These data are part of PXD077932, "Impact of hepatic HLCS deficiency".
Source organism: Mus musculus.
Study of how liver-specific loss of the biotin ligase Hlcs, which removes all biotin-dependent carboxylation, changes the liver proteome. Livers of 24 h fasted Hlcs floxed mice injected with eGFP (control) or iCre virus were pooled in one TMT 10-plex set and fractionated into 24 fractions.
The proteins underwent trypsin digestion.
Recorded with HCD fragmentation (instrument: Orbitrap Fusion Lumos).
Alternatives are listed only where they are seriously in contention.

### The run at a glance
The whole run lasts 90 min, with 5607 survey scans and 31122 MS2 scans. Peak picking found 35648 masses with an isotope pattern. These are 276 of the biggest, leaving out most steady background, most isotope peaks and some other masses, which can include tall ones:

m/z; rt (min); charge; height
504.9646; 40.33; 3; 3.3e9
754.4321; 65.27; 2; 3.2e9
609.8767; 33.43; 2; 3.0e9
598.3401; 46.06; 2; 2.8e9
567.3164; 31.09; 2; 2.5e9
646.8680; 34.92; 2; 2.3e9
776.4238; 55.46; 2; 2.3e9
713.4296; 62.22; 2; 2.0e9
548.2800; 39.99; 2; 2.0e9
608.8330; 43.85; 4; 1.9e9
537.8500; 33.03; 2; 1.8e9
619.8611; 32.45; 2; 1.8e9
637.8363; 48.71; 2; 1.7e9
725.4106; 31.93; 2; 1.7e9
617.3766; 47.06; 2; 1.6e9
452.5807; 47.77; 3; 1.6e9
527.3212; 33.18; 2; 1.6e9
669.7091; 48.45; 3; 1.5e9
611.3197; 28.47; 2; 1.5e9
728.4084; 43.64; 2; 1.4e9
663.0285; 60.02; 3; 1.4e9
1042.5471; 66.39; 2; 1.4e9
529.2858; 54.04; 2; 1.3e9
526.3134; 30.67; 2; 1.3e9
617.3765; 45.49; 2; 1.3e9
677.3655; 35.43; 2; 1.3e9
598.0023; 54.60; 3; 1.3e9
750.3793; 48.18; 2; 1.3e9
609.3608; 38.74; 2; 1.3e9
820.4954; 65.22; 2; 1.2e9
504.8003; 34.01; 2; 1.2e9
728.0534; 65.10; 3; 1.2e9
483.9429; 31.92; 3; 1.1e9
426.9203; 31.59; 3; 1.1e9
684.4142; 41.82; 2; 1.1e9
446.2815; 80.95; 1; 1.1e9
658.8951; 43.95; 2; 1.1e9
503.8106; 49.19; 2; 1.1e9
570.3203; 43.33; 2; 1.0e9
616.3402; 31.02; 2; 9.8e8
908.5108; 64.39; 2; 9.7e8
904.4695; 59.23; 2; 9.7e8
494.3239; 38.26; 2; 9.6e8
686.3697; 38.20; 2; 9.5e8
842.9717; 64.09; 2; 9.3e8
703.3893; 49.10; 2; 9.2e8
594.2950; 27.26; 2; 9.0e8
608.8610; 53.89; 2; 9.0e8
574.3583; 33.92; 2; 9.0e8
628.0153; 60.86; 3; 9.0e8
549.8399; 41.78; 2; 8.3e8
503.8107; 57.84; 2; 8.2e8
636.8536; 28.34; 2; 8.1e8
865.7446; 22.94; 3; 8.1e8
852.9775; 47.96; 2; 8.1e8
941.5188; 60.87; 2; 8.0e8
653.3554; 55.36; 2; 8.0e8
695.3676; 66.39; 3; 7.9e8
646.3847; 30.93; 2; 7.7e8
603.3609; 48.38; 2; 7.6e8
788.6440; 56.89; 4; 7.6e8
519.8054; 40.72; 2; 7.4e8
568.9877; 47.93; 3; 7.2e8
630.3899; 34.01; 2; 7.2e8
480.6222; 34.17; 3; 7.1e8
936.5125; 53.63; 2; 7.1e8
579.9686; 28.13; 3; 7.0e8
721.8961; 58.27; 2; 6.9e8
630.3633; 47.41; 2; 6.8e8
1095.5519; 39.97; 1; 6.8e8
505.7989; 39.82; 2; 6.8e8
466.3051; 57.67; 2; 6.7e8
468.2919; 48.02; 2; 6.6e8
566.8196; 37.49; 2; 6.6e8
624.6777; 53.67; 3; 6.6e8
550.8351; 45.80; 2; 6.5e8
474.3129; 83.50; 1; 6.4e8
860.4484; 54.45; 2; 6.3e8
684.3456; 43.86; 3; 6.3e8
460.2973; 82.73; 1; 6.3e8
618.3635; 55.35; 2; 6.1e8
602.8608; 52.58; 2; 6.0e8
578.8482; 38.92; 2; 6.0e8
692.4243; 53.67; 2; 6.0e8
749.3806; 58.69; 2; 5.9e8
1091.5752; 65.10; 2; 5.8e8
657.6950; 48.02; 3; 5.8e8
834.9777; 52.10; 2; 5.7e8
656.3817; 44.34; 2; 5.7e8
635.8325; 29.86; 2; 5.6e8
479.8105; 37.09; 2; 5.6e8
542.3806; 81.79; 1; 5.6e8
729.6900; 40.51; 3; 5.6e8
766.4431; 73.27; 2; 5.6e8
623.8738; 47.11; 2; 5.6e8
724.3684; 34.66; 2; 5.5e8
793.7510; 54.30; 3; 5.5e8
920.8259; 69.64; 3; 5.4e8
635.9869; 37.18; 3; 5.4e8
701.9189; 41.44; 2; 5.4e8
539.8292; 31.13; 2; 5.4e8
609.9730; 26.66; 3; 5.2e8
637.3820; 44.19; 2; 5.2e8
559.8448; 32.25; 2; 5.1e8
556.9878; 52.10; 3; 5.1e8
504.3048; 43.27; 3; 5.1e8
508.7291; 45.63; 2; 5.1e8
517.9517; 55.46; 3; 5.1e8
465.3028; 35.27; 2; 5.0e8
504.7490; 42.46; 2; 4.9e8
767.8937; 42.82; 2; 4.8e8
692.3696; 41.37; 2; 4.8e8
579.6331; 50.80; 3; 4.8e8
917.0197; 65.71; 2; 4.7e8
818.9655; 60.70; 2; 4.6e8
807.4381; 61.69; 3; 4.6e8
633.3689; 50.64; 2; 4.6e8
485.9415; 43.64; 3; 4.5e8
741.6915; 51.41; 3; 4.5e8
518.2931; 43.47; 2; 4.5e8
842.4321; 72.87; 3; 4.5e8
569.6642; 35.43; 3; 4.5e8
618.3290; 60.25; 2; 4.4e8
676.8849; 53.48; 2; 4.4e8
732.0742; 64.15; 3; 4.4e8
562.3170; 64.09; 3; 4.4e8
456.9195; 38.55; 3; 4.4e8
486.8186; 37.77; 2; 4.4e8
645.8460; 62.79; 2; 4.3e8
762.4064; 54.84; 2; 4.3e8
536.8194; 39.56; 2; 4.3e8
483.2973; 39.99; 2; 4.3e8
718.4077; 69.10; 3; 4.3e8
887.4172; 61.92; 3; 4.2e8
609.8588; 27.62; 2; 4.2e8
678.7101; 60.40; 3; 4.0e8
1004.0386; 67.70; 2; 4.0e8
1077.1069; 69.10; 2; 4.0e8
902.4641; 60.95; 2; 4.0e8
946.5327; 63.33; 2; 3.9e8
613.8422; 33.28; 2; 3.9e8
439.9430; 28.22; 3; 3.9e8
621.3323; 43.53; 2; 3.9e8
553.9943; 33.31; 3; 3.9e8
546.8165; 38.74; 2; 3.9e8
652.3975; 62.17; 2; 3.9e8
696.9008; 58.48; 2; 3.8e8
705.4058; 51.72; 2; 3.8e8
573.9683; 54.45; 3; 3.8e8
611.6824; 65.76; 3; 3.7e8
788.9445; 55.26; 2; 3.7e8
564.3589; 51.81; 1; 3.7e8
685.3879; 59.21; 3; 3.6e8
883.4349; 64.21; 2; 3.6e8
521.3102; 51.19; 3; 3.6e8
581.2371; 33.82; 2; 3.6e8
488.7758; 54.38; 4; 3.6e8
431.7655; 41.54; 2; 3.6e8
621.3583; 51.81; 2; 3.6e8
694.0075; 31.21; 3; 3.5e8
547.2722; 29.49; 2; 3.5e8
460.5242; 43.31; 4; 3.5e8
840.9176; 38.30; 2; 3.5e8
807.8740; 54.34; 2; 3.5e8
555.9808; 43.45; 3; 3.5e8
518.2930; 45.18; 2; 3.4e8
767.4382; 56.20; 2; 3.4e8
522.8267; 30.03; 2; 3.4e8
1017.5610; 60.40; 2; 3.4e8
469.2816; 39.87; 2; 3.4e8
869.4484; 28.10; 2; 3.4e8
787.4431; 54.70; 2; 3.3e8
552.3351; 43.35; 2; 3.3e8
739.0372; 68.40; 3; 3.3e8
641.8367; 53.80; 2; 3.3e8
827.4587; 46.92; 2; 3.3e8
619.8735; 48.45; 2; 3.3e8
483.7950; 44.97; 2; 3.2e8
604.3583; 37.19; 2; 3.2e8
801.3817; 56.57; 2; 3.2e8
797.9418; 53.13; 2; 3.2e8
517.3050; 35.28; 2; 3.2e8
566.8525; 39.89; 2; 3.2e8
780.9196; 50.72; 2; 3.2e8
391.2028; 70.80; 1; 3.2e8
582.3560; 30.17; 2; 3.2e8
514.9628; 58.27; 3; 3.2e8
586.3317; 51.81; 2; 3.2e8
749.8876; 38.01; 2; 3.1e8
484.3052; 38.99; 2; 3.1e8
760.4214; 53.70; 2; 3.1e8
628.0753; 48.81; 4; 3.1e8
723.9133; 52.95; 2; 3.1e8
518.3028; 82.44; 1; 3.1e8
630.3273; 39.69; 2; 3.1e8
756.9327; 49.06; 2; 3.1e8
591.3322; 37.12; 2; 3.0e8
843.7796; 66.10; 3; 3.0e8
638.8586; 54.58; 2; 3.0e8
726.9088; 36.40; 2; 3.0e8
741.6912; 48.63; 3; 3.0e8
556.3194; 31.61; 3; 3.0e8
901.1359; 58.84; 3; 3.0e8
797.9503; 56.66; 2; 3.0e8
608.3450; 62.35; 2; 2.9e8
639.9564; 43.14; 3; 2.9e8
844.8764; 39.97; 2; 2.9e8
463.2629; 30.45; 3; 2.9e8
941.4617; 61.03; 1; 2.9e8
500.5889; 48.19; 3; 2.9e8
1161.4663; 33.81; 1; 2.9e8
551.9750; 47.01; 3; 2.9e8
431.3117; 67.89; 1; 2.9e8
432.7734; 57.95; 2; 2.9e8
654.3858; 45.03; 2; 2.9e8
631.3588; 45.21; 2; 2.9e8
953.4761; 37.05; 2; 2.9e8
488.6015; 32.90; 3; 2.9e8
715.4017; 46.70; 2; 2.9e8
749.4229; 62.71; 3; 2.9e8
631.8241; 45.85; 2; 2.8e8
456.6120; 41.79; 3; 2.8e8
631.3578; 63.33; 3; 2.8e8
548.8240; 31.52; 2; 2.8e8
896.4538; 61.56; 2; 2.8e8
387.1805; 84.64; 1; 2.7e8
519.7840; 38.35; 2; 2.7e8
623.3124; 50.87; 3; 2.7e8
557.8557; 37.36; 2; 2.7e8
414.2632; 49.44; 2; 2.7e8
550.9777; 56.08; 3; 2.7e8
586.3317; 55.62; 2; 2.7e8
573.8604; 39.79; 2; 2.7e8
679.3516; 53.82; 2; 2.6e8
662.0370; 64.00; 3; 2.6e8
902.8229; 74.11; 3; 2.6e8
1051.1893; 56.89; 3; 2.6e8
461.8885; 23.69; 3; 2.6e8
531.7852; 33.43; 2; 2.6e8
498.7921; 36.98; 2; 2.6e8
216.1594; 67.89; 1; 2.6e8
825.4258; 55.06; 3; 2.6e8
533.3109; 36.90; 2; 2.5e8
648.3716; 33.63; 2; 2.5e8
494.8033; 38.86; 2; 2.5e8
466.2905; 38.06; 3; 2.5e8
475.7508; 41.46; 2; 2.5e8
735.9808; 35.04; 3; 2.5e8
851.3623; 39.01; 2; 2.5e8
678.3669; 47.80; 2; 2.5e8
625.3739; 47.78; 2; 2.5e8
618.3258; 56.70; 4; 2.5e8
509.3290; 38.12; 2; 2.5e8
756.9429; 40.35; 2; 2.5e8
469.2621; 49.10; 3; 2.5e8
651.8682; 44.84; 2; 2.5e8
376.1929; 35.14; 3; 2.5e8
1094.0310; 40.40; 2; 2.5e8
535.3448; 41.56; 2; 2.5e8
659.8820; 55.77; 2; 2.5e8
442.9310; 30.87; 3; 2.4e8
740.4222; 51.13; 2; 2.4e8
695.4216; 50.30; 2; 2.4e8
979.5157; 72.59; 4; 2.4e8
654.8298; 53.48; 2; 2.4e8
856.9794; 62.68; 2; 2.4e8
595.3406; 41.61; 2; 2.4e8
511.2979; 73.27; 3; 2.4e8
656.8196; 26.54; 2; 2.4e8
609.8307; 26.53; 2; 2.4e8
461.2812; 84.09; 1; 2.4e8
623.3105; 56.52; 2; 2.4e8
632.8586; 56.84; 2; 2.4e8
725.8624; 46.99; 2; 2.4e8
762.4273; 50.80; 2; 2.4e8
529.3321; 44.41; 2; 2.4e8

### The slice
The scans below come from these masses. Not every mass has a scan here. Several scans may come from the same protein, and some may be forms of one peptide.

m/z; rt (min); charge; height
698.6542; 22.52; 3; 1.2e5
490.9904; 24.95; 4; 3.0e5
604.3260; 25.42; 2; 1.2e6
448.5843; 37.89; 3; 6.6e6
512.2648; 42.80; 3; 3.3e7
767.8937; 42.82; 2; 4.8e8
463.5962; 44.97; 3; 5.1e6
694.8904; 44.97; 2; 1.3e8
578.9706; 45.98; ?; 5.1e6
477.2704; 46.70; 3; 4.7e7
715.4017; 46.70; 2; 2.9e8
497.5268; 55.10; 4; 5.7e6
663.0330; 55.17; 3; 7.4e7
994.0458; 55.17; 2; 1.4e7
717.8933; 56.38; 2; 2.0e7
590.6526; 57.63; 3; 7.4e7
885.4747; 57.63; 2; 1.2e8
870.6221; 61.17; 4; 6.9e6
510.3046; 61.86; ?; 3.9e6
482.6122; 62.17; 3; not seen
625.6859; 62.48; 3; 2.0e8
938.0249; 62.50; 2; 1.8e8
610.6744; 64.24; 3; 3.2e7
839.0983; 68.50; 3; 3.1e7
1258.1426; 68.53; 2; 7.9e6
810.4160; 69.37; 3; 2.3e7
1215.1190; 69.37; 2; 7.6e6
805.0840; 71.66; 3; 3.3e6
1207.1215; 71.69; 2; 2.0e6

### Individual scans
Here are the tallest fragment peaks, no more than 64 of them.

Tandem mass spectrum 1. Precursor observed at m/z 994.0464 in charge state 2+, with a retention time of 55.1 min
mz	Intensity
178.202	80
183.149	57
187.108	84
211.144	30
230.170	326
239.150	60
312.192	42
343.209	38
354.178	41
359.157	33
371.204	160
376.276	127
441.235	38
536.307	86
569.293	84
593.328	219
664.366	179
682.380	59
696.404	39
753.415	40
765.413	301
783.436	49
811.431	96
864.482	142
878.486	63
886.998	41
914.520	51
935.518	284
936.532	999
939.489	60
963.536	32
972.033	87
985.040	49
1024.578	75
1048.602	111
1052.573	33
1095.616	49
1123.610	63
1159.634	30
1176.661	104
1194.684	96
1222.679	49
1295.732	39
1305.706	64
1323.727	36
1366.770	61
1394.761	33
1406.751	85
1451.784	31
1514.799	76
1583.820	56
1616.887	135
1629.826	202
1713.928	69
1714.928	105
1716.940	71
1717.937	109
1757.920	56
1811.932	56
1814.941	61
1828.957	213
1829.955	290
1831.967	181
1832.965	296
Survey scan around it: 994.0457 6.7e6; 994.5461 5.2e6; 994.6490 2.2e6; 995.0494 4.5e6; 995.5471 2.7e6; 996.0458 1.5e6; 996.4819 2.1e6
Hits:
1. DVRPITEQIAVTAGC(+57.02)K(+229.16), 0.99
From: Carboxylesterase 1F (Ces1f, Q91WU0)
Peak labels:
183.149 internal PI-CO
187.108 a2
211.144 internal PI
230.170 intact tag
312.192 internal PIT
343.209 a3
354.178 b3-NH3
359.157 internal TEQ
371.204 b3
376.276 y1
441.235 internal PITE
536.307 y2
569.293 internal PITEQ
593.328 y3
664.366 y4
682.380 internal PITEQI
765.413 y5
783.436 a7
811.431 b7
864.482 y6
878.486 y14-NH3(2+)
886.998 y14(2+)
935.518 y7
936.532 y15(2+)
939.489 b8
985.040 p-H2O(2+)
1024.578 a9
1048.602 y8
1052.573 b9
1095.616 a10
1123.610 b10
1159.634 y9-NH3
1176.661 y9
1194.684 a11
1222.679 b11
1295.732 a12
1305.706 y10
1323.727 b12
1366.770 a13
1394.761 b13
1406.751 y11
1451.784 b14
1616.887 y13

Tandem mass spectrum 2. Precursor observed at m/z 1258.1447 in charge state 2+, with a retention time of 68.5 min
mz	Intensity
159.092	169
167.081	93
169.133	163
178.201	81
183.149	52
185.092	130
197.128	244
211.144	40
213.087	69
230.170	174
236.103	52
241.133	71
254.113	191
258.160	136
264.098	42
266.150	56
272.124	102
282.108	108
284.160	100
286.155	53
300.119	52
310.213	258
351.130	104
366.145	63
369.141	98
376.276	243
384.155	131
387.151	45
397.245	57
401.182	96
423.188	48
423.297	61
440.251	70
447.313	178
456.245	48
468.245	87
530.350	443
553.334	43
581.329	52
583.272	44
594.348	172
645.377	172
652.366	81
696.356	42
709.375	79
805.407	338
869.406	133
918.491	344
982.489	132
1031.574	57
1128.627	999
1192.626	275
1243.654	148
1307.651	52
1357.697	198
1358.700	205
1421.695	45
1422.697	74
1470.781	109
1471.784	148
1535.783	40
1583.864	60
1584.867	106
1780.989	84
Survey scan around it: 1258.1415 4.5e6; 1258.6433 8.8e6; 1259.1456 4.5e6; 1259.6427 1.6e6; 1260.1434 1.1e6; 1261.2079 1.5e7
Hits:
1. WVDPSSPVLLNDPILC(+57.02)DM(+15.99)AK(+229.16), 0.99
From: Aldo-keto reductase family 1, member C19 (Akr1c19, G3X9Y6)
Peak labels:
159.092 W immonium
230.170 intact tag
254.113 internal PSS-H2O
258.160 a2
266.150 internal SPV-H2O
272.124 internal PSS
282.108 internal DPS-H2O
284.160 internal SPV
286.155 b2
300.119 internal DPS
310.213 internal PVL
376.276 y1
387.151 internal DPSS
397.245 internal SPVL
401.182 b3
423.297 internal PVLL
447.313 y2
456.245 internal LLND
468.245 internal PSSPV
530.350 y3-CH4SO
581.329 internal PSSPVL
594.348 y3
645.377 y4-CH4SO
652.366 internal PVLLND
709.375 y4
805.407 y5-CH4SO
869.406 y5
918.491 y6-CH4SO
982.489 y6
1031.574 y7-CH4SO
1128.627 y8-CH4SO
1192.626 y8
1243.654 y9-CH4SO
1307.651 y9
1357.697 y10-CH4SO
1358.700 y10-CH4SO+i
1421.695 y10
1422.697 y10+i
1470.781 y11-CH4SO
1471.784 y11-CH4SO+i
1583.864 y12-CH4SO
1584.867 y12-CH4SO+i

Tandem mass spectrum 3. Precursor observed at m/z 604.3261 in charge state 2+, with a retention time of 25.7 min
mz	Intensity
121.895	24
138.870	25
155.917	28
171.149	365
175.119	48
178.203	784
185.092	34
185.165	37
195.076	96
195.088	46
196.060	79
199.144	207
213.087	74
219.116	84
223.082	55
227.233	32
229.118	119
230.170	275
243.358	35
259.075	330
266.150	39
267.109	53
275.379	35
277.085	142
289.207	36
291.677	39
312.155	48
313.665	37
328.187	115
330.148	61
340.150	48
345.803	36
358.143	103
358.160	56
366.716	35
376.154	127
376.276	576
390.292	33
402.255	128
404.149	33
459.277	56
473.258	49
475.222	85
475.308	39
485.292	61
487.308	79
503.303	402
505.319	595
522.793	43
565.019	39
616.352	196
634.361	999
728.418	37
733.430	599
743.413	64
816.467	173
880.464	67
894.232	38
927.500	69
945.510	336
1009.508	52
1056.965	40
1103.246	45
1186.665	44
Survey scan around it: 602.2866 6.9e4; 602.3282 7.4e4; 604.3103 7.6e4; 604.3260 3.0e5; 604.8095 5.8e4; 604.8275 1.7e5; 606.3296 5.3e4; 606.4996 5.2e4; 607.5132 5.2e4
Hits:
1. VVEM(+15.99)VEEK(+229.16), 0.99
From: La-related protein 1 (Larp1, Q6ZQ58)
Peak labels:
171.149 a2
199.144 b2
229.118 internal VE
230.170 intact tag
259.075 internal EM(+15.99)-H2O
277.085 internal EM(+15.99)
328.187 b3
340.150 internal VEE-H2O
358.143 internal VEM(+15.99)-H2O
358.160 internal VEE
376.154 internal VEM(+15.99)
376.276 y1
475.222 b4
487.308 y2-H2O
505.319 y2
616.352 y3-H2O
634.361 y3
733.430 y4
816.467 y5-CH4SO
880.464 y5
945.510 y6-CH4SO
1009.508 y6

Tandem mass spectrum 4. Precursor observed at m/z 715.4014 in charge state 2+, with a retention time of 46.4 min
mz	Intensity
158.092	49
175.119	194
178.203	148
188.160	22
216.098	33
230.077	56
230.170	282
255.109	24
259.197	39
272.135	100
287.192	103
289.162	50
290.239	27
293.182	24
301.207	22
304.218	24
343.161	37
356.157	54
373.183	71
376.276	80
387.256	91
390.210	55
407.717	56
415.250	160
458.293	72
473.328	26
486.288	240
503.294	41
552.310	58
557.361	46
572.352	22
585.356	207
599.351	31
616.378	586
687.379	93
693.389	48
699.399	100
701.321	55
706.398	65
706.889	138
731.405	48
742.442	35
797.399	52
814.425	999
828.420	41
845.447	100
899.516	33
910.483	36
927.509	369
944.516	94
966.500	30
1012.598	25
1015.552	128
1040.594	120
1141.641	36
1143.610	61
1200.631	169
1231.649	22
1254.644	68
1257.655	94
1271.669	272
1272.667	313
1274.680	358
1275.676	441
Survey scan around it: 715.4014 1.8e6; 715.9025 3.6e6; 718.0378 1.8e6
Hits:
1. (+229.16)-GQAVNDLITNR, 0.99
From: Carboxylesterase 1F (Ces1f, Q91WU0)
Peak labels:
158.092 y1-NH3
175.119 y1
216.098 internal TN
230.077 internal ND
230.170 intact tag
259.197 a1
272.135 y2-NH3
287.192 b1
289.162 y2
343.161 internal NDL
373.183 y3-NH3
387.256 a2
390.210 y3
415.250 b2
458.293 a3
486.288 b3
503.294 y4
557.361 a4
585.356 b4
599.351 y5-NH3
616.378 y5
699.399 b5
706.398 p-H2O(2+)
706.889 p-NH3(2+)
731.405 y6
797.399 b6-NH3
814.425 b6
828.420 y7-NH3
845.447 y7
899.516 a7
910.483 b7-NH3
927.509 b7
944.516 y8
1012.598 a8
1015.552 y9
1040.594 b8
1141.641 b9
1143.610 y10

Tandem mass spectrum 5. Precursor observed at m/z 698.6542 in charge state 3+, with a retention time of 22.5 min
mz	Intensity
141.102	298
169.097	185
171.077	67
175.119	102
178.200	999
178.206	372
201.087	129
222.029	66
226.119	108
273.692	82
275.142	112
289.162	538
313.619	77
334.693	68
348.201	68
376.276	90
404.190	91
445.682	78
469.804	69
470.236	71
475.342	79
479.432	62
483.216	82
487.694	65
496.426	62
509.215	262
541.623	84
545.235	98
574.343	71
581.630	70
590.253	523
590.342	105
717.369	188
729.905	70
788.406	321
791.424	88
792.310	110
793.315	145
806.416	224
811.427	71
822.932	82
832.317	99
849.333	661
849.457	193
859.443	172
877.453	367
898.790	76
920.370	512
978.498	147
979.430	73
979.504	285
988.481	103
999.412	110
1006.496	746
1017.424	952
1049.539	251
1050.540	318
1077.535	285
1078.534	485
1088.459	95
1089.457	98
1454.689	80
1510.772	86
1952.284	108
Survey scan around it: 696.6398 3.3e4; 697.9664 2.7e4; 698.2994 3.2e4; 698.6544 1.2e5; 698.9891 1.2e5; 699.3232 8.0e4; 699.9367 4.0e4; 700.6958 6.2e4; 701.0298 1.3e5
Hits:
1. ESPRPPAAAEAPAGSDGEDGGR, 0.99
From: La-related protein 1 (Larp1, Q6ZQ58)
Peak labels:
141.102 internal PA-CO
169.097 internal PA
175.119 y1
201.087 internal AE
226.119 internal PAG
275.142 b5-H2O(2+)
289.162 y3
404.190 y4
470.236 b4
509.215 y11(2+)
590.253 y6
590.342 internal PRPPAA
717.369 b7-H2O
788.406 b8-H2O
792.310 y8
806.416 b8
849.333 y9
849.457 a9
859.443 b9-H2O
877.453 b9
920.370 y10
978.498 a10
988.481 b10-H2O
999.412 y11-H2O
1006.496 b10
1017.424 y11
1049.539 a11
1050.540 a11+i
1077.535 b11
1088.459 y12
1089.457 y12+i

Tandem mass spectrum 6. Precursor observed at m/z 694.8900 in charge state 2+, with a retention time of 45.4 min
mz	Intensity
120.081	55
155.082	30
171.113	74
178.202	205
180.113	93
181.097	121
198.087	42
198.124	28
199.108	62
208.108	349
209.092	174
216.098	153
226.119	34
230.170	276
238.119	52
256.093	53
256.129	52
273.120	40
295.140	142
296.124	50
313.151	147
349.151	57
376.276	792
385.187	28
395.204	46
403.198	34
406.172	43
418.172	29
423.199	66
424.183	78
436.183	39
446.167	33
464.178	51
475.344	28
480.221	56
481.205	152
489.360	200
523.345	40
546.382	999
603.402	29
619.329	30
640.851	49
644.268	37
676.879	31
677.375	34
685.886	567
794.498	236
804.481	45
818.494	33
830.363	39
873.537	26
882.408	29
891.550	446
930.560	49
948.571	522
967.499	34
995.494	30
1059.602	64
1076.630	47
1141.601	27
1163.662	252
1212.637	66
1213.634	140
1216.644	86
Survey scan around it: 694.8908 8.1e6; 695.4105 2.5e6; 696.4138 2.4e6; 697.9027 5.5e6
Hits:
1. QPSQGPTFGIK(+229.16), 0.99
From: C-1-tetrahydrofolate synthase, cytoplasmic (Mthfd1, Q922D8)
Peak labels:
120.081 F immonium
155.082 internal GP
171.113 internal GI
181.097 internal PT-H2O
198.087 internal SQ-H2O
198.124 a2
199.108 internal PT
208.108 b2-H2O
209.092 b2-NH3
216.098 internal SQ
226.119 b2
230.170 intact tag
238.119 internal GPT-H2O
256.129 internal GPT
273.120 internal SQG
295.140 b3-H2O
296.124 b3-NH3
313.151 b3
376.276 y1
403.198 internal GPTF
423.199 b4-H2O
424.183 b4-NH3
480.221 b5-H2O
481.205 b5-NH3
489.360 y2
546.382 y3
685.886 p-H2O(2+)
794.498 y5
873.537 y6-H2O
882.408 b9-H2O
891.550 y6
930.560 y7-H2O
948.571 y7
995.494 b10-H2O
1059.602 y8-NH3
1076.630 y8
1163.662 y9

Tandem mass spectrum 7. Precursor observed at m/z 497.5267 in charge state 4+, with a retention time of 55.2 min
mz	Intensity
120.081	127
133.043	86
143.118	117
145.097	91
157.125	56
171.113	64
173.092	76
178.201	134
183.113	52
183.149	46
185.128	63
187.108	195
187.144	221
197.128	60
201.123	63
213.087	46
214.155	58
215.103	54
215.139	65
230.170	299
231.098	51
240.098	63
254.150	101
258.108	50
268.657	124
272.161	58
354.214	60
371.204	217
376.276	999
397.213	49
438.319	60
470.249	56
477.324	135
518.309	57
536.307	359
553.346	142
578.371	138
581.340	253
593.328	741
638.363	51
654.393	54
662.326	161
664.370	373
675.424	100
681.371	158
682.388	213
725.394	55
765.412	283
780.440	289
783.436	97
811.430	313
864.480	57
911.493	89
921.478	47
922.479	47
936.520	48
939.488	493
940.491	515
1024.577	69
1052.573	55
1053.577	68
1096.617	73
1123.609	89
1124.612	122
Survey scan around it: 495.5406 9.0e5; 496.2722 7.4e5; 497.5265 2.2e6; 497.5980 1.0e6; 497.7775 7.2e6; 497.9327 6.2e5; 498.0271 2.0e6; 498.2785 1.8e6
The same neutral mass as scan 1, at another charge and at about the same time. The peaks in common include scan 1's b9, b10, y1, y2, y3, y4, y5 and y6.
Hits:
1. DVRPITEQIAVTAGC(+57.02)K(+229.16), 0.99
From: Carboxylesterase 1F (Ces1f, Q91WU0)
Peak labels:
133.043 C(cam) immonium
143.118 internal AV-CO
145.097 internal TA-CO
171.113 internal AV
173.092 internal TA
183.113 internal VT-H2O
185.128 internal IA
187.108 a2
187.144 internal IT-CO
197.128 internal IT-H2O
201.123 internal VT
213.087 internal TE-H2O
215.103 b2
215.139 internal IT
230.170 intact tag
231.098 internal TE
240.098 internal EQ-H2O
254.150 internal AVT-H2O
258.108 internal EQ
268.657 y2(2+)
272.161 internal AVT
371.204 b3
376.276 y1
397.213 b7-H2O(2+)
470.249 b8(2+)
536.307 y2
553.346 a5
581.340 b5
593.328 y3
654.393 a6
664.370 y4
682.388 b6
765.412 y5
783.436 a7
811.430 b7
864.480 y6
911.493 a8
921.478 b8-H2O
922.479 b8-H2O+i
939.488 b8
940.491 b8+i
1024.577 a9
1052.573 b9
1053.577 b9+i
1123.609 b10
1124.612 b10+i

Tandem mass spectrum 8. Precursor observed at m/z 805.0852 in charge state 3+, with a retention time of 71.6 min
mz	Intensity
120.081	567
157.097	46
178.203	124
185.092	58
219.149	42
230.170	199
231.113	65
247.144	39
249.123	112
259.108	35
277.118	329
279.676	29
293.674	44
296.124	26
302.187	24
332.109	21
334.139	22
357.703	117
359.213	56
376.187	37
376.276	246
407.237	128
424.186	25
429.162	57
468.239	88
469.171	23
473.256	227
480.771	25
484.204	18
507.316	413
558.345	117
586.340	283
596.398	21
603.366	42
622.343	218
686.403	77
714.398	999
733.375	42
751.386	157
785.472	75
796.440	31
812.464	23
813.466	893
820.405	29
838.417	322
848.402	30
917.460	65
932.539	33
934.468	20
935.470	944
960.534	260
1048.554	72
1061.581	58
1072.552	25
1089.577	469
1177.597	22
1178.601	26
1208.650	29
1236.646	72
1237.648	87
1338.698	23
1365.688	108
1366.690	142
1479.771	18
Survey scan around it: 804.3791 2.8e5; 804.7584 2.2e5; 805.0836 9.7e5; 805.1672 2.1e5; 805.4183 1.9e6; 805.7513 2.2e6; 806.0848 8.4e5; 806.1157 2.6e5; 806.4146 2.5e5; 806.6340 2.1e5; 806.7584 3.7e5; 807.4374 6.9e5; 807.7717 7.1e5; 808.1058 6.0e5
Hits:
1. (+229.16)-ENIQVFEFELPSEDMK(+229.16), 0.99
From: Aldo-keto reductase family 1, member C19 (Akr1c19, G3X9Y6)
Peak labels:
120.081 F immonium
157.097 internal PS-CO
185.092 internal PS
219.149 internal VF-CO
230.170 intact tag
247.144 internal VF
249.123 internal FE-CO
259.108 internal FE-H2O
277.118 internal FE
332.109 internal SED
359.213 b1
376.187 internal VFE
376.276 y1
424.186 internal FEF
429.162 internal PSED
468.239 y6(2+)
473.256 b2
507.316 y2
558.345 a3
586.340 b3
622.343 y3
686.403 a4
714.398 b4
733.375 y4-H2O
751.386 y4
785.472 a5
796.440 b5-NH3
813.466 b5
820.405 y5-H2O
838.417 y5
917.460 y6-H2O
932.539 a6
935.470 y6
960.534 b6
1048.554 y7
1061.581 a7
1072.552 b7-NH3
1089.577 b7
1177.597 y8
1178.601 y8+i
1208.650 a8
1236.646 b8
1237.648 b8+i
1365.688 b9
1366.690 b9+i

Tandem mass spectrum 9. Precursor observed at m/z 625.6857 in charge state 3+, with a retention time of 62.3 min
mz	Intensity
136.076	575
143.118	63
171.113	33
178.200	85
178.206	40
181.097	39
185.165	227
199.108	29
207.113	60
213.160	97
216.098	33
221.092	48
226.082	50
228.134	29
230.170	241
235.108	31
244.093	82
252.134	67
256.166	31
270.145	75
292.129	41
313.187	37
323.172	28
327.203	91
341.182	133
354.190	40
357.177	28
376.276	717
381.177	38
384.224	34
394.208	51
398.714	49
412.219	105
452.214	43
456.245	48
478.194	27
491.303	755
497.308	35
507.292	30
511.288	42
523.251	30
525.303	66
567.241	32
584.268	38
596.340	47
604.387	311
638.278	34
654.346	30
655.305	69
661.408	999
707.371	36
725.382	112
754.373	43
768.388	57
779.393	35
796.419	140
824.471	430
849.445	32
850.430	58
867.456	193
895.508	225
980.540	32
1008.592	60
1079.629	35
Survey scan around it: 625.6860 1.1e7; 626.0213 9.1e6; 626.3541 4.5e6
Hits:
1. VINEPTAAALAYGLDK(+229.16), 0.99
From: Stress-70 protein, mitochondrial (Hspa9, P38647)
Peak labels:
136.076 Y immonium
143.118 internal GL-CO
171.113 internal GL
181.097 internal PT-H2O
185.165 a2
199.108 internal PT
207.113 internal AY-CO
213.160 b2
216.098 internal NE-CO
221.092 internal YG
226.082 internal NE-H2O
228.134 internal IN
230.170 intact tag
235.108 internal AY
244.093 internal NE
252.134 internal PTA-H2O
256.166 internal AAL
270.145 internal PTA
292.129 internal AYG
327.203 b3
341.182 internal PTAA
357.177 internal INE
376.276 y1
412.219 internal PTAAA
456.245 b4
491.303 y2
525.303 internal PTAAAL
604.387 y3
654.346 b6
661.408 y4
707.371 b7-H2O
725.382 b7
779.393 b8-NH3
796.419 b8
824.471 y5
849.445 b9-H2O
850.430 b9-NH3
867.456 b9
895.508 y6
980.540 b10
1008.592 y7
1079.629 y8

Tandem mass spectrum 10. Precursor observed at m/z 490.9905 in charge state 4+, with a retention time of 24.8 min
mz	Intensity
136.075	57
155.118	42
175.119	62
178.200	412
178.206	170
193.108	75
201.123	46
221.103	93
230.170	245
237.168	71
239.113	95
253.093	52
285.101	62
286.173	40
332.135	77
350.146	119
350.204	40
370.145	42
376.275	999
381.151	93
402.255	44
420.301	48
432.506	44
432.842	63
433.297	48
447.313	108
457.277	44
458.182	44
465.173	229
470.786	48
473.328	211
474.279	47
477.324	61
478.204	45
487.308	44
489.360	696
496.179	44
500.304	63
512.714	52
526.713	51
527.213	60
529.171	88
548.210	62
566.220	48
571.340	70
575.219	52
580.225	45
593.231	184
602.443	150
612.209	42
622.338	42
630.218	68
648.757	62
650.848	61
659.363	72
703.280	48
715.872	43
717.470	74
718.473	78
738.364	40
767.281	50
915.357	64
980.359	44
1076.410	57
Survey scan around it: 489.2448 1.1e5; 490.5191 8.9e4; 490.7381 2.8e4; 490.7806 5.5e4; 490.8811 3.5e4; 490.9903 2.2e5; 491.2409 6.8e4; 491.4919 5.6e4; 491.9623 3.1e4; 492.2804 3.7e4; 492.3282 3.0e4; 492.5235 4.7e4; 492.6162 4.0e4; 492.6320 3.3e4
Hits:
1. HM(+15.99)EDTHPDHQDILK(+229.16), 0.95
From: Rho guanine nucleotide exchange factor 6 (Arhgef6, Q8K4I3)
Peak labels:
221.103 b2-CH4SO
230.170 intact tag
285.101 b2
350.146 b3-CH4SO
376.275 y1
381.151 internal DHQ
465.173 b4-CH4SO
478.204 internal PDHQ
489.360 y2
496.179 internal DHQD
529.171 b4
566.220 b5-CH4SO
593.231 internal PDHQD
602.443 y3
612.209 b5-H2O
630.218 b5
703.280 b6-CH4SO
717.470 y4
767.281 b6
915.357 b8-CH4SO

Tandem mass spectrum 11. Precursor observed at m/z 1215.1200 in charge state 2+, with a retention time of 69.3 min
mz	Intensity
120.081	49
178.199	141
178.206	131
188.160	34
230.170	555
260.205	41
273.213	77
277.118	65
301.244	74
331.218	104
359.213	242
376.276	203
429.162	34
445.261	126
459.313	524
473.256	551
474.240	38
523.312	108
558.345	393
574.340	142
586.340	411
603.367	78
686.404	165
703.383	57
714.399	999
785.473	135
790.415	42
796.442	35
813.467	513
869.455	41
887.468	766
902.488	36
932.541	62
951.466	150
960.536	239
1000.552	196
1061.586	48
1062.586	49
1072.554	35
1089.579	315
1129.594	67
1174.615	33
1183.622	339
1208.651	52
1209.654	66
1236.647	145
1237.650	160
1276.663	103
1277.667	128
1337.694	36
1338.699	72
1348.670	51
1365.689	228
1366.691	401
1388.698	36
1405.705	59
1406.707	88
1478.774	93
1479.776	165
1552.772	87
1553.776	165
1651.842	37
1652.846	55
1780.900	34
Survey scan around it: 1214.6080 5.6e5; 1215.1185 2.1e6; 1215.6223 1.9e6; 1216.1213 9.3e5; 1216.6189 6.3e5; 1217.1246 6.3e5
Relative to scan 8, this peptide measures about 15.99 Da heavier. The peaks in common include scan 8's b3, b4, b5, b6, b7, b8, b9 and y1. Moved by the same mass: scan 8's y2 to 523.312, y6 to 951.466.
Hits:
1. (+229.16)-ENIQVFEFELPSEDM(+15.99)K(+229.16), 0.99
From: Aldo-keto reductase family 1, member C19 (Akr1c19, G3X9Y6)
Peak labels:
120.081 F immonium
230.170 intact tag
277.118 internal FE
331.218 a1
359.213 b1
376.276 y1
429.162 internal PSED
445.261 a2
459.313 y2-CH4SO
473.256 b2
523.312 y2
558.345 a3
574.340 y3-CH4SO
586.340 b3
686.404 a4
703.383 y4-CH4SO
714.399 b4
785.473 a5
790.415 y5-CH4SO
796.442 b5-NH3
813.467 b5
887.468 y6-CH4SO
932.541 a6
951.466 y6
960.536 b6
1000.552 y7-CH4SO
1061.586 a7
1062.586 a7+i
1072.554 b7-NH3
1089.579 b7
1129.594 y8-CH4SO
1208.651 a8
1209.654 a8+i
1236.647 b8
1237.650 b8+i
1276.663 y9-CH4SO
1277.667 y9-CH4SO+i
1337.694 a9
1348.670 b9-NH3
1365.689 b9
1405.705 y10-CH4SO
1406.707 y10-CH4SO+i
1478.774 b10
1479.776 b10+i
1552.772 y11-CH4SO
1651.842 y12-CH4SO
1652.846 y12-CH4SO+i

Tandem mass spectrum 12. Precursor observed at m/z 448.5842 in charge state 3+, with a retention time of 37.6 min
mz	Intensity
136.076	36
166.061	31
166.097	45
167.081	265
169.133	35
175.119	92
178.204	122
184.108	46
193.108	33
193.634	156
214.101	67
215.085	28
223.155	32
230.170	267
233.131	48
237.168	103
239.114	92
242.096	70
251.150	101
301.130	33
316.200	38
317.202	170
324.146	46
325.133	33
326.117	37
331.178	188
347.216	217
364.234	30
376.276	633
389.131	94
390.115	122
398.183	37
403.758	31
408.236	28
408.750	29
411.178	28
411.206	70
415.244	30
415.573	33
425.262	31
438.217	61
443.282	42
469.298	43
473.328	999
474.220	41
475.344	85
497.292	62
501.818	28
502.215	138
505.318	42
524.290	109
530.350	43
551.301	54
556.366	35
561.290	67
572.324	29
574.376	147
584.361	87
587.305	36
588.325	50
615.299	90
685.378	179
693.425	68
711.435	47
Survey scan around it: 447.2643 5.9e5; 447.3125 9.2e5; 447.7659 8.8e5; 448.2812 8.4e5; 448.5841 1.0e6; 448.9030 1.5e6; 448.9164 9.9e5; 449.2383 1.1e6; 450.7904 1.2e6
Hits: none found

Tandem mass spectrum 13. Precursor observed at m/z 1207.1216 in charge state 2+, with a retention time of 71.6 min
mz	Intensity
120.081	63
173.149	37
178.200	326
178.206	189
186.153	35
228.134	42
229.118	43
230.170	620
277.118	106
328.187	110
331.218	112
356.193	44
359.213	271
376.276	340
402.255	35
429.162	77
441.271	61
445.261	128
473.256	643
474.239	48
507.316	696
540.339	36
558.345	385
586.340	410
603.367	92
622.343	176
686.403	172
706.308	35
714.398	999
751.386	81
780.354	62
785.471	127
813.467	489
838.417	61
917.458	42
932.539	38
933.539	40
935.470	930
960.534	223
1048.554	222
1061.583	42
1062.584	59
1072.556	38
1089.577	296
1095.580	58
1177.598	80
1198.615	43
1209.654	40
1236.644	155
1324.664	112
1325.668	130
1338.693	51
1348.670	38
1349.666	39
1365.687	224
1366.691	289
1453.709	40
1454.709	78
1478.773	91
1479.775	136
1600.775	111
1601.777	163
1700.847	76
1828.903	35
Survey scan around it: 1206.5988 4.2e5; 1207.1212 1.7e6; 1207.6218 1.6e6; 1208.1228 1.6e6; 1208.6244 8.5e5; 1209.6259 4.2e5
The same neutral mass as scan 8, in a different charge state and at about the same time. The peaks in common include scan 8's y1, y2, y3, y4, y5, y6, y7 and y8.
Hits:
1. (+229.16)-ENIQVFEFELPSEDMK(+229.16), 0.99
From: Aldo-keto reductase family 1, member C19 (Akr1c19, G3X9Y6)
Peak labels:
120.081 F immonium
228.134 internal NI
230.170 intact tag
277.118 internal FE
331.218 a1
356.193 internal NIQ
359.213 b1
376.276 y1
429.162 internal PSED
445.261 a2
473.256 b2
507.316 y2
558.345 a3
586.340 b3
622.343 y3
686.403 a4
714.398 b4
751.386 y4
785.471 a5
813.467 b5
838.417 y5
917.458 y6-H2O
932.539 a6
933.539 a6+i
935.470 y6
960.534 b6
1048.554 y7
1061.583 a7
1072.556 b7-NH3
1089.577 b7
1177.598 y8
1198.615 p-NH3(2+)
1236.644 b8
1324.664 y9
1325.668 y9+i
1348.670 b9-NH3
1349.666 b9-NH3+i
1365.687 b9
1366.691 b9+i
1453.709 y10
1478.773 b10
1479.775 b10+i
1600.775 y11
1601.777 y11+i

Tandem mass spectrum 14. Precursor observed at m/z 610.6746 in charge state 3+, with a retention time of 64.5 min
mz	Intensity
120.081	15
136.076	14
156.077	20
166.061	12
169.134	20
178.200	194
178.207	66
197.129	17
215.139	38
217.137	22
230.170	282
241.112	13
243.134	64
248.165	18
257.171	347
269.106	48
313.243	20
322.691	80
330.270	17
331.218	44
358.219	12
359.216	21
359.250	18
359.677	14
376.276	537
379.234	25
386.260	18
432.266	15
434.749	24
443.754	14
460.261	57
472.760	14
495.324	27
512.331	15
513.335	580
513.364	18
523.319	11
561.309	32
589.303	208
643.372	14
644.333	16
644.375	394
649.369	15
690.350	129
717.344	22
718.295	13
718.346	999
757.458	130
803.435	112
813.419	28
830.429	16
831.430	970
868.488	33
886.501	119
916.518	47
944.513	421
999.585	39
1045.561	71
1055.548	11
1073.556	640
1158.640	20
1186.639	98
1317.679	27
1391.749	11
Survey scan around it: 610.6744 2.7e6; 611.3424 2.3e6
Hits:
1. (+229.16)-TEEELLEIMHK(+229.16), 0.99
From: Carboxylesterase 1F (Ces1f, Q91WU0)
Peak labels:
215.139 internal EL-CO
230.170 intact tag
241.112 internal MH-CO
243.134 internal EL
257.171 y2(2+)
269.106 internal MH
322.691 y3(2+)
331.218 b1
359.250 y1-NH3
376.276 y1
379.234 y4(2+)
432.266 a2
434.749 y5-H2O(2+)
443.754 y5(2+)
460.261 b2
495.324 y2-H2O
513.335 y2
561.309 a3
589.303 b3
644.375 y3
690.350 a4
718.346 b4
757.458 y4
803.435 a5
813.419 b5-H2O
831.430 b5
868.488 y5-H2O
886.501 y5
916.518 a6
944.513 b6
999.585 y6
1045.561 a7
1055.548 b7-H2O
1073.556 b7
1158.640 a8
1186.639 b8
1317.679 b9

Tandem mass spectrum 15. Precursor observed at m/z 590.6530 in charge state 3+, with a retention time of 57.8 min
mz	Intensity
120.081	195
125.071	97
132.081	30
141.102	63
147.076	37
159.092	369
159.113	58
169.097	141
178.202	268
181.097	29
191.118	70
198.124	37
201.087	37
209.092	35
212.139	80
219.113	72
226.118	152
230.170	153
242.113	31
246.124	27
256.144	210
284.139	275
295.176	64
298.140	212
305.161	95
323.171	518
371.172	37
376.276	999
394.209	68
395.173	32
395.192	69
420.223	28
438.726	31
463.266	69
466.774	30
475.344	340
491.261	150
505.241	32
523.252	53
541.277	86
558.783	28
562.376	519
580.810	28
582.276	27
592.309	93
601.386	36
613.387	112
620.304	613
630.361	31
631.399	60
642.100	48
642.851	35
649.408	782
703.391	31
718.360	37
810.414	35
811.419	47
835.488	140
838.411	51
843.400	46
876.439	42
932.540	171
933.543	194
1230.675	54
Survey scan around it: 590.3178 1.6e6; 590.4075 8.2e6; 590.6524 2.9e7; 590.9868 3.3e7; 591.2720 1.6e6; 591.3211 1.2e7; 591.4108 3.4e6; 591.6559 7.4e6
Hits:
1. FAPPQPAEPWSSVK(+229.16), 0.99
From: Carboxylesterase 1F (Ces1f, Q91WU0) (or a close relative)
Peak labels:
120.081 F immonium
141.102 internal AP-CO
159.092 W immonium
169.097 internal AP
191.118 a2
198.124 internal PQ-CO
201.087 internal AE
219.113 b2
226.118 internal PQ
230.170 intact tag
256.144 internal PW-CO
284.139 internal PW
298.140 internal PAE
323.171 internal PPQ
371.172 internal PWS
376.276 y1
394.209 internal APPQ
395.192 internal PAEP
420.223 internal PPQP
466.774 y6(2+)
475.344 y2
491.261 internal PPQPA
523.252 internal PQPAE
541.277 b5
562.376 y3
620.304 internal PPQPAE
631.399 y4-H2O
649.408 y4
810.414 a8
835.488 y5
838.411 b8
932.540 y6
933.543 y6+i

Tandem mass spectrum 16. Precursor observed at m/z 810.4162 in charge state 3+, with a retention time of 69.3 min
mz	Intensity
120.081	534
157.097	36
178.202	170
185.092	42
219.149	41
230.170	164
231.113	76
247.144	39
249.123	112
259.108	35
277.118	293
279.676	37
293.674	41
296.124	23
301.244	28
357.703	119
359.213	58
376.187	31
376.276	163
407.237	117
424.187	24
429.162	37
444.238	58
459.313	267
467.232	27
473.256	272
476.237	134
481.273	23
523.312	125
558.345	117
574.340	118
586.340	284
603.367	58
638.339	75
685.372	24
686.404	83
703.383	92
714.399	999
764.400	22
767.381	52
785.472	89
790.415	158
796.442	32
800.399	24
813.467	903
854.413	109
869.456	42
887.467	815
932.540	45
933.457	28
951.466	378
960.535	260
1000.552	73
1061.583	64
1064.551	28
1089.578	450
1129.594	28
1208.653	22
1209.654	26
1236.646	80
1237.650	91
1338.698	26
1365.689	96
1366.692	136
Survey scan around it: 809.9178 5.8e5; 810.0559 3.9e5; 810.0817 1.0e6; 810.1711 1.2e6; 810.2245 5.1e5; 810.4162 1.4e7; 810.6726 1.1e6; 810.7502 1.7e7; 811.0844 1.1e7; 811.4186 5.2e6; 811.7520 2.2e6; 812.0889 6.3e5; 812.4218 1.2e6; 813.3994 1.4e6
Same neutral mass as scan 11, in a different charge state and at about the same time. Shared peaks include scan 11's b5, b6, b7, b8, b9, y1, y2 and y6.
Hits:
1. (+229.16)-ENIQVFEFELPSEDM(+15.99)K(+229.16), 0.99
From: Aldo-keto reductase family 1, member C19 (Akr1c19, G3X9Y6)
Peak labels:
120.081 F immonium
157.097 internal PS-CO
185.092 internal PS
219.149 internal VF-CO
230.170 intact tag
247.144 internal VF
249.123 internal FE-CO
259.108 internal FE-H2O
277.118 internal FE
359.213 b1
376.187 internal VFE
376.276 y1
424.187 internal FEF
429.162 internal PSED
444.238 y6-CH4SO(2+)
459.313 y2-CH4SO
467.232 y6-H2O(2+)
473.256 b2
476.237 y6(2+)
523.312 y2
558.345 a3
574.340 y3-CH4SO
586.340 b3
638.339 y3
686.404 a4
703.383 y4-CH4SO
714.399 b4
767.381 y4
785.472 a5
790.415 y5-CH4SO
796.442 b5-NH3
813.467 b5
854.413 y5
887.467 y6-CH4SO
932.540 a6
933.457 y6-H2O
951.466 y6
960.535 b6
1000.552 y7-CH4SO
1061.583 a7
1064.551 y7
1089.578 b7
1129.594 y8-CH4SO
1208.653 a8
1209.654 a8+i
1236.646 b8
1237.650 b8+i
1365.689 b9
1366.692 b9+i

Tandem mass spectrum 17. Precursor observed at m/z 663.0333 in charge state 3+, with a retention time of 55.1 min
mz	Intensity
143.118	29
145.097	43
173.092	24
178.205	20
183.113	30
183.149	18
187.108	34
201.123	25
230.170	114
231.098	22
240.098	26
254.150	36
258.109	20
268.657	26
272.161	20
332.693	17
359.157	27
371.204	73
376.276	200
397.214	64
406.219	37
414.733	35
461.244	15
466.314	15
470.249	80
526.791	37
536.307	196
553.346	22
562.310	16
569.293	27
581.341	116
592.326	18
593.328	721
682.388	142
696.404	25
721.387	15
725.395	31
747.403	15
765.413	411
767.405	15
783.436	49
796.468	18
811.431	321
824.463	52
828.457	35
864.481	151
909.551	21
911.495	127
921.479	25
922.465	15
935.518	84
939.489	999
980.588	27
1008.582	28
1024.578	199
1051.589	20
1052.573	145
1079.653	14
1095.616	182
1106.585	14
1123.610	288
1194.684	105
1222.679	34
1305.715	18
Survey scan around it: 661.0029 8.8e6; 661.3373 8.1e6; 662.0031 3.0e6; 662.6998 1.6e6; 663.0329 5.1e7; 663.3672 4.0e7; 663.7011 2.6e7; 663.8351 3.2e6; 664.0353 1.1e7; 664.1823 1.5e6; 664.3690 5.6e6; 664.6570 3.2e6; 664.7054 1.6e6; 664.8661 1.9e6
Same neutral mass as scan 1, in a different charge state and at about the same time. Shared peaks include that scan's b11, y1, y2, y3, y5, y6, y7 and y10.
Hits:
1. DVRPITEQIAVTAGC(+57.02)K(+229.16), 0.99
From: Carboxylesterase 1F (Ces1f, Q91WU0)
Peak labels:
145.097 internal TA-CO
173.092 internal TA
183.113 internal VT-H2O
187.108 a2
201.123 internal VT
230.170 intact tag
231.098 internal TE
240.098 internal EQ-H2O
254.150 internal AVT-H2O
258.109 internal EQ
268.657 y2(2+)
272.161 internal AVT
359.157 internal TEQ
371.204 b3
376.276 y1
397.214 b7-H2O(2+)
406.219 b7(2+)
461.244 b8-H2O(2+)
466.314 internal VRPI
470.249 b8(2+)
526.791 b9(2+)
536.307 y2
553.346 a5
562.310 b10(2+)
569.293 internal PITEQ
581.341 b5
593.328 y3
682.388 b6
747.403 y5-H2O
765.413 y5
783.436 a7
811.431 b7
864.481 y6
911.495 a8
921.479 b8-H2O
922.465 b8-NH3
935.518 y7
939.489 b8
1024.578 a9
1052.573 b9
1095.616 a10
1106.585 b10-NH3
1123.610 b10
1194.684 a11
1222.679 b11
1305.715 y10

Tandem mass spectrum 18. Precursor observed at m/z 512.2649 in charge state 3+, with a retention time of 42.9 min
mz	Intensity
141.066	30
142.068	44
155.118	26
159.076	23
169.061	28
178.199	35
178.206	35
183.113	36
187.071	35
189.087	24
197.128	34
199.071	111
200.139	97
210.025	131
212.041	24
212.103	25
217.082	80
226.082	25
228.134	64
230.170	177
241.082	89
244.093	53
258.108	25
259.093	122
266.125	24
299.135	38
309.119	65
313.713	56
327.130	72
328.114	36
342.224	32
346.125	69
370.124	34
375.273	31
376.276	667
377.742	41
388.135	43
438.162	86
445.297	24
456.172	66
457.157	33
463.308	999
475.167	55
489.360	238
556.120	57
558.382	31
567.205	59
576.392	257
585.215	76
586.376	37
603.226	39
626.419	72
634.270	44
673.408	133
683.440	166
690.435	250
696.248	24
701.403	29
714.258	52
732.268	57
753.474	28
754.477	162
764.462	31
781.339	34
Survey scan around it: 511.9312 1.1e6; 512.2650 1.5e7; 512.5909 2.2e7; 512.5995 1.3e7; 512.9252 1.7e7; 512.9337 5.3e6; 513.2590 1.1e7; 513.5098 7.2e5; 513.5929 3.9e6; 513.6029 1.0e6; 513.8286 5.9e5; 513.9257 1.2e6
Hits:
1. EGASEEEINLSK(+229.16), 0.99
From: Carboxylesterase 1F (Ces1f, Q91WU0) (or a close relative)
Peak labels:
159.076 a2
169.061 b2-H2O
187.071 b2
189.087 internal SE-CO
199.071 internal SE-H2O
200.139 internal IN-CO
217.082 internal SE
228.134 internal IN
230.170 intact tag
241.082 internal EE-H2O
258.108 b3
259.093 internal EE
327.130 b4-H2O
328.114 internal SEE-H2O
346.125 internal SEE
370.124 internal EEE-H2O
376.276 y1
388.135 internal EEE
445.297 y2-H2O
456.172 b5-H2O
463.308 y2
475.167 internal SEEE
558.382 y3-H2O
576.392 y3
585.215 b6-H2O
603.226 b6
673.408 y4-NH3
690.435 y4
714.258 b7-H2O
732.268 b7

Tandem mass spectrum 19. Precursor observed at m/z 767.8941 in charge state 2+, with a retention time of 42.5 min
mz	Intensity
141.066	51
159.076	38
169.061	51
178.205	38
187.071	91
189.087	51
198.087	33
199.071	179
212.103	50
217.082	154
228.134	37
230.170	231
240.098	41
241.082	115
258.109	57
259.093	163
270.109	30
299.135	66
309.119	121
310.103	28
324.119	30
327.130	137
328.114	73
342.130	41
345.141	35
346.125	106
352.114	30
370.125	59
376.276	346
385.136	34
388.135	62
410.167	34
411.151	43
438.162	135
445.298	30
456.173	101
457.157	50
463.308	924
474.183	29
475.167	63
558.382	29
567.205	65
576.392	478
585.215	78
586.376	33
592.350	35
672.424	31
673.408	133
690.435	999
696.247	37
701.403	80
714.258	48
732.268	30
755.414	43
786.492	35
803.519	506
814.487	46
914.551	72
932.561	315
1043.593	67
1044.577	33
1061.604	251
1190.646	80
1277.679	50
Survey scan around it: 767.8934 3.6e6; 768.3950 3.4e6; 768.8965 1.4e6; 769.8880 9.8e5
The same neutral mass as scan 18, in a different charge state and at about the same time. Shared peaks include that scan's b2, b3, b7, y1, y2, y3 and y4.
Hits:
1. EGASEEEINLSK(+229.16), 0.99
From: Carboxylesterase 1F (Ces1f, Q91WU0) (or a close relative)
Peak labels:
159.076 a2
169.061 b2-H2O
187.071 b2
189.087 internal SE-CO
199.071 internal SE-H2O
217.082 internal SE
228.134 internal IN
230.170 intact tag
240.098 b3-H2O
241.082 internal EE-H2O
258.109 b3
259.093 internal EE
327.130 b4-H2O
328.114 internal SEE-H2O
345.141 b4
346.125 internal SEE
370.125 internal EEE-H2O
376.276 y1
388.135 internal EEE
445.298 y2-H2O
456.173 b5-H2O
463.308 y2
474.183 b5
475.167 internal SEEE
558.382 y3-H2O
576.392 y3
585.215 b6-H2O
672.424 y4-H2O
673.408 y4-NH3
690.435 y4
714.258 b7-H2O
732.268 b7
786.492 y5-NH3
803.519 y5
914.551 y6-H2O
932.561 y6
1043.593 y7-H2O
1044.577 y7-NH3
1061.604 y7
1190.646 y8
1277.679 y9

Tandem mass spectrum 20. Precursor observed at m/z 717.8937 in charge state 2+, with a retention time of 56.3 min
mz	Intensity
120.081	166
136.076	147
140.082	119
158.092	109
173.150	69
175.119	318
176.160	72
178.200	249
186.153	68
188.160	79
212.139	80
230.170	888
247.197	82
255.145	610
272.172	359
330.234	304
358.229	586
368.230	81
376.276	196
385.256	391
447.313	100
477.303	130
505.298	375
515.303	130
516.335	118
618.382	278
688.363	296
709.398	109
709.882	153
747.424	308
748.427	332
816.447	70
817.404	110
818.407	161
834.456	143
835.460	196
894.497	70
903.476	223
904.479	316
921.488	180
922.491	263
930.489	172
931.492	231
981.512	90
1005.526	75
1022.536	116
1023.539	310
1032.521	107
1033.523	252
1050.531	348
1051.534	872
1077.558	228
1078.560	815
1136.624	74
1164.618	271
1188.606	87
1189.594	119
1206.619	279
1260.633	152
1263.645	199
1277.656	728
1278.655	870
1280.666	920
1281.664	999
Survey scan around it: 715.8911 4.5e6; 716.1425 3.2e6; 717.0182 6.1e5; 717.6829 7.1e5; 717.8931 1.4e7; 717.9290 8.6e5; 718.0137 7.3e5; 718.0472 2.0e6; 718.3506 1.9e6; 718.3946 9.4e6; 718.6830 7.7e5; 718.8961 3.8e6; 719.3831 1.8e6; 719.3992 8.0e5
Hits:
1. (+229.16)-QFLESSELPR, 0.99
From: Sorting nexin-2 (Snx2, Q9CWK8)
Peak labels:
120.081 F immonium
158.092 y1-NH3
175.119 y1
230.170 intact tag
255.145 y2-NH3
272.172 y2
330.234 a1
358.229 b1
368.230 y3-NH3
385.256 y3
477.303 a2
505.298 b2
618.382 b3
688.363 y6
747.424 b4
816.447 b5-H2O
817.404 y7
834.456 b5
903.476 b6-H2O
921.488 b6
930.489 y8
1022.536 a7
1032.521 b7-H2O
1050.531 b7
1077.558 y9

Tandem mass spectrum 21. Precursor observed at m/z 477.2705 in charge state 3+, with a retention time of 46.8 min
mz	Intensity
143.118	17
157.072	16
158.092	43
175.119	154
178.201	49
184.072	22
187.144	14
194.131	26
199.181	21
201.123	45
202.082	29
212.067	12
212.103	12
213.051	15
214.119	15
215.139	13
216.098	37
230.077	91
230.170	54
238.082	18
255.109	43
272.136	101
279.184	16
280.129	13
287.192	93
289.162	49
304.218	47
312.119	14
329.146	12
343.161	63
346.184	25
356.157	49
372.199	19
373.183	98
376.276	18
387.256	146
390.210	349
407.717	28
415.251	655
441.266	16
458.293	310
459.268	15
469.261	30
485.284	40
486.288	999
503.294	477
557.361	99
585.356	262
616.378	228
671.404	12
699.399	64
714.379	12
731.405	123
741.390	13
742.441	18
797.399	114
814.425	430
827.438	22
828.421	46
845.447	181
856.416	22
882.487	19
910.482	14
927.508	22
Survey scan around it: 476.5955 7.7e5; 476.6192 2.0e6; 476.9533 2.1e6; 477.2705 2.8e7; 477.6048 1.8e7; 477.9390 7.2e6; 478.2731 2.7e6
Same neutral mass as scan 4, in a different charge state and at about the same time. The peaks in common include scan 4's b7, y1, y2, y3, y4, y5, y6 and y7.
Hits:
1. (+229.16)-GQAVNDLITNR, 0.99
From: Carboxylesterase 1F (Ces1f, Q91WU0)
Peak labels:
158.092 y1-NH3
175.119 y1
187.144 internal IT-CO
202.082 internal ND-CO
214.119 internal VN
215.139 internal IT
216.098 internal TN
230.077 internal ND
230.170 intact tag
272.136 y2-NH3
287.192 b1
289.162 y2
329.146 internal VND
343.161 internal NDL
372.199 y3-H2O
373.183 y3-NH3
387.256 a2
390.210 y3
415.251 b2
458.293 a3
469.261 b3-NH3
485.284 y4-H2O
486.288 b3
503.294 y4
557.361 a4
585.356 b4
616.378 y5
671.404 a5
699.399 b5
714.379 y6-NH3
731.405 y6
797.399 b6-NH3
814.425 b6
827.438 y7-H2O
828.421 y7-NH3
845.447 y7
910.482 b7-NH3
927.508 b7

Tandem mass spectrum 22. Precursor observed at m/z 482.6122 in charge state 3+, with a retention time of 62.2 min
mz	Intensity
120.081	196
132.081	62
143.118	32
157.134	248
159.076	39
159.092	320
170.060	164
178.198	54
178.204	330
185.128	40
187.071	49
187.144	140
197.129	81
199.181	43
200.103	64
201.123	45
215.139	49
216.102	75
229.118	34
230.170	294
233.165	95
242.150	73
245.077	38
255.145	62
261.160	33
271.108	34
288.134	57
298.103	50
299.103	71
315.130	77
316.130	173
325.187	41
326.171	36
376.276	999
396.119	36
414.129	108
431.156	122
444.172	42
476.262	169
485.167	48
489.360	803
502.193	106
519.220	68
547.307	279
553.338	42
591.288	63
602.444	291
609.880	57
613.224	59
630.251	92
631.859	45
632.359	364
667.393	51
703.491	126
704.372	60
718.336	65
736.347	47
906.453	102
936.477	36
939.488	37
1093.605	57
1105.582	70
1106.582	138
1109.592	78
Hits:
1. WEDAQITLLK(+229.16), 0.99
From: Sorting nexin-2 (Snx2, Q9CWK8)
Peak labels:
159.076 internal DA-CO
159.092 W immonium
187.071 internal DA
187.144 internal IT-CO
197.129 internal IT-H2O
200.103 internal AQ
215.139 internal IT
230.170 intact tag
242.150 internal QI
245.077 internal ED
288.134 a2
315.130 internal DAQ
316.130 b2
376.276 y1
431.156 b3
444.172 internal EDAQ
489.360 y2
502.193 b4
602.444 y3
613.224 b5-NH3
630.251 b5
703.491 y4

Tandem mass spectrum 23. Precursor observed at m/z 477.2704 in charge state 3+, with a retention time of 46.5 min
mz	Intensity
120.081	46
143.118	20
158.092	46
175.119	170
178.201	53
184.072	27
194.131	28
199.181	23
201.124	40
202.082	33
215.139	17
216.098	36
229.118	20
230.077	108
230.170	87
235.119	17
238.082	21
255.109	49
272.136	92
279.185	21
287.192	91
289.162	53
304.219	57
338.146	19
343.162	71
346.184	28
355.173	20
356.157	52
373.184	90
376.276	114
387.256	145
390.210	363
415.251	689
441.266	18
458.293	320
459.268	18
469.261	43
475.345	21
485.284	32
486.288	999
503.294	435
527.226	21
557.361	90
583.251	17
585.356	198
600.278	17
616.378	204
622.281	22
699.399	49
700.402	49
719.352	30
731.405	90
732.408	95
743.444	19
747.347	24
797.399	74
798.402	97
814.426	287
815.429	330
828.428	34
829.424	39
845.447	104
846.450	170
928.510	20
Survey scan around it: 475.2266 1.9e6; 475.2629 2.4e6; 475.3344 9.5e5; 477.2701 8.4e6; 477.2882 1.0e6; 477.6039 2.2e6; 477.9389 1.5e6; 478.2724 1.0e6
The same precursor as scan 21 and at about the same time. Shared peaks include scan 21's b6, y1, y2, y3, y4, y5, y6 and y7.
Hits:
1. (+229.16)-GQAVNDLITNR, 0.99
From: Carboxylesterase 1F (Ces1f, Q91WU0)
Peak labels:
158.092 y1-NH3
175.119 y1
201.124 internal DL-CO
202.082 internal ND-CO
215.139 internal IT
216.098 internal TN
229.118 internal DL
230.077 internal ND
230.170 intact tag
272.136 y2-NH3
287.192 b1
289.162 y2
343.162 internal NDL
373.184 y3-NH3
387.256 a2
390.210 y3
415.251 b2
458.293 a3
469.261 b3-NH3
485.284 y4-H2O
486.288 b3
503.294 y4
557.361 a4
585.356 b4
616.378 y5
699.399 b5
731.405 y6
797.399 b6-NH3
814.426 b6
828.428 y7-NH3
845.447 y7

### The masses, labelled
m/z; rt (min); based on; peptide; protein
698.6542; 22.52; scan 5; ESPRPPAAAEAPAGSDGEDGGR; Larp1
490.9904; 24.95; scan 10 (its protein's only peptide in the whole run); HM(+15.99)EDTHPDHQDILK(+229.16); Arhgef6 (rests on one peptide)
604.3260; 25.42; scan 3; VVEM(+15.99)VEEK(+229.16); Larp1
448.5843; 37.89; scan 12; not assigned; -
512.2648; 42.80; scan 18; EGASEEEINLSK(+229.16); Ces1f (or a close relative)
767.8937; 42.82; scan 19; EGASEEEINLSK(+229.16); Ces1f (or a close relative)
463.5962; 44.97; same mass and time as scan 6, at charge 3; QPSQGPTFGIK(+229.16); Mthfd1
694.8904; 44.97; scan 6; QPSQGPTFGIK(+229.16); Mthfd1
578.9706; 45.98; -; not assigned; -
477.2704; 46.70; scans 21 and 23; (+229.16)-GQAVNDLITNR; Ces1f
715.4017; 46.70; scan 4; (+229.16)-GQAVNDLITNR; Ces1f
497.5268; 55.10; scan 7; DVRPITEQIAVTAGC(+57.02)K(+229.16); Ces1f
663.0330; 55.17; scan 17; DVRPITEQIAVTAGC(+57.02)K(+229.16); Ces1f
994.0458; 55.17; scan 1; DVRPITEQIAVTAGC(+57.02)K(+229.16); Ces1f
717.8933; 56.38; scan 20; (+229.16)-QFLESSELPR; Snx2
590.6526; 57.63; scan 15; FAPPQPAEPWSSVK(+229.16); Ces1f (or a close relative)
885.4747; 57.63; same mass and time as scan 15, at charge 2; FAPPQPAEPWSSVK(+229.16); Ces1f (or a close relative)
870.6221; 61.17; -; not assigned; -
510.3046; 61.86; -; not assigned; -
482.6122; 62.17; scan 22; WEDAQITLLK(+229.16); Snx2
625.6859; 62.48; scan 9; VINEPTAAALAYGLDK(+229.16); Hspa9
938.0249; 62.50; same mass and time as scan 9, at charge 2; VINEPTAAALAYGLDK(+229.16); Hspa9
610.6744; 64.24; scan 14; (+229.16)-TEEELLEIMHK(+229.16); Ces1f
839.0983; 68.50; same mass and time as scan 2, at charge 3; WVDPSSPVLLNDPILC(+57.02)DM(+15.99)AK(+229.16); Akr1c19
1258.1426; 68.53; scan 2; WVDPSSPVLLNDPILC(+57.02)DM(+15.99)AK(+229.16); Akr1c19
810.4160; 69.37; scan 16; (+229.16)-ENIQVFEFELPSEDM(+15.99)K(+229.16); Akr1c19
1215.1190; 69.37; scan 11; (+229.16)-ENIQVFEFELPSEDM(+15.99)K(+229.16); Akr1c19
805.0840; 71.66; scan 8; (+229.16)-ENIQVFEFELPSEDMK(+229.16); Akr1c19
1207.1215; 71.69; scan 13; (+229.16)-ENIQVFEFELPSEDMK(+229.16); Akr1c19

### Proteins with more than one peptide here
- Scans 1, 4, 7, 14, 15, 17, 18, 19, 21 and 23: 5 peptides of Carboxylesterase 1F (Ces1f, Q91WU0). These scans cover residues 65-78, 94-104, 259-274, 289-299 and 481-492 of its 561 residues. 2 of the peptides could also come from a close relative.
- Scans 2, 8, 11, 13 and 16: 2 peptides of Aldo-keto reductase family 1, member C19 (Akr1c19, G3X9Y6). These scans cover residues 227-246 and 279-294 of its 323 residues.
- Scans 3 and 5: 2 peptides of La-related protein 1 (Larp1, Q6ZQ58). These scans cover residues 67-88 and 441-448 of its 1072 residues.
- Scans 20 and 22: 2 peptides of Sorting nexin-2 (Snx2, Q9CWK8). These scans cover residues 260-269 and 417-426 of its 519 residues.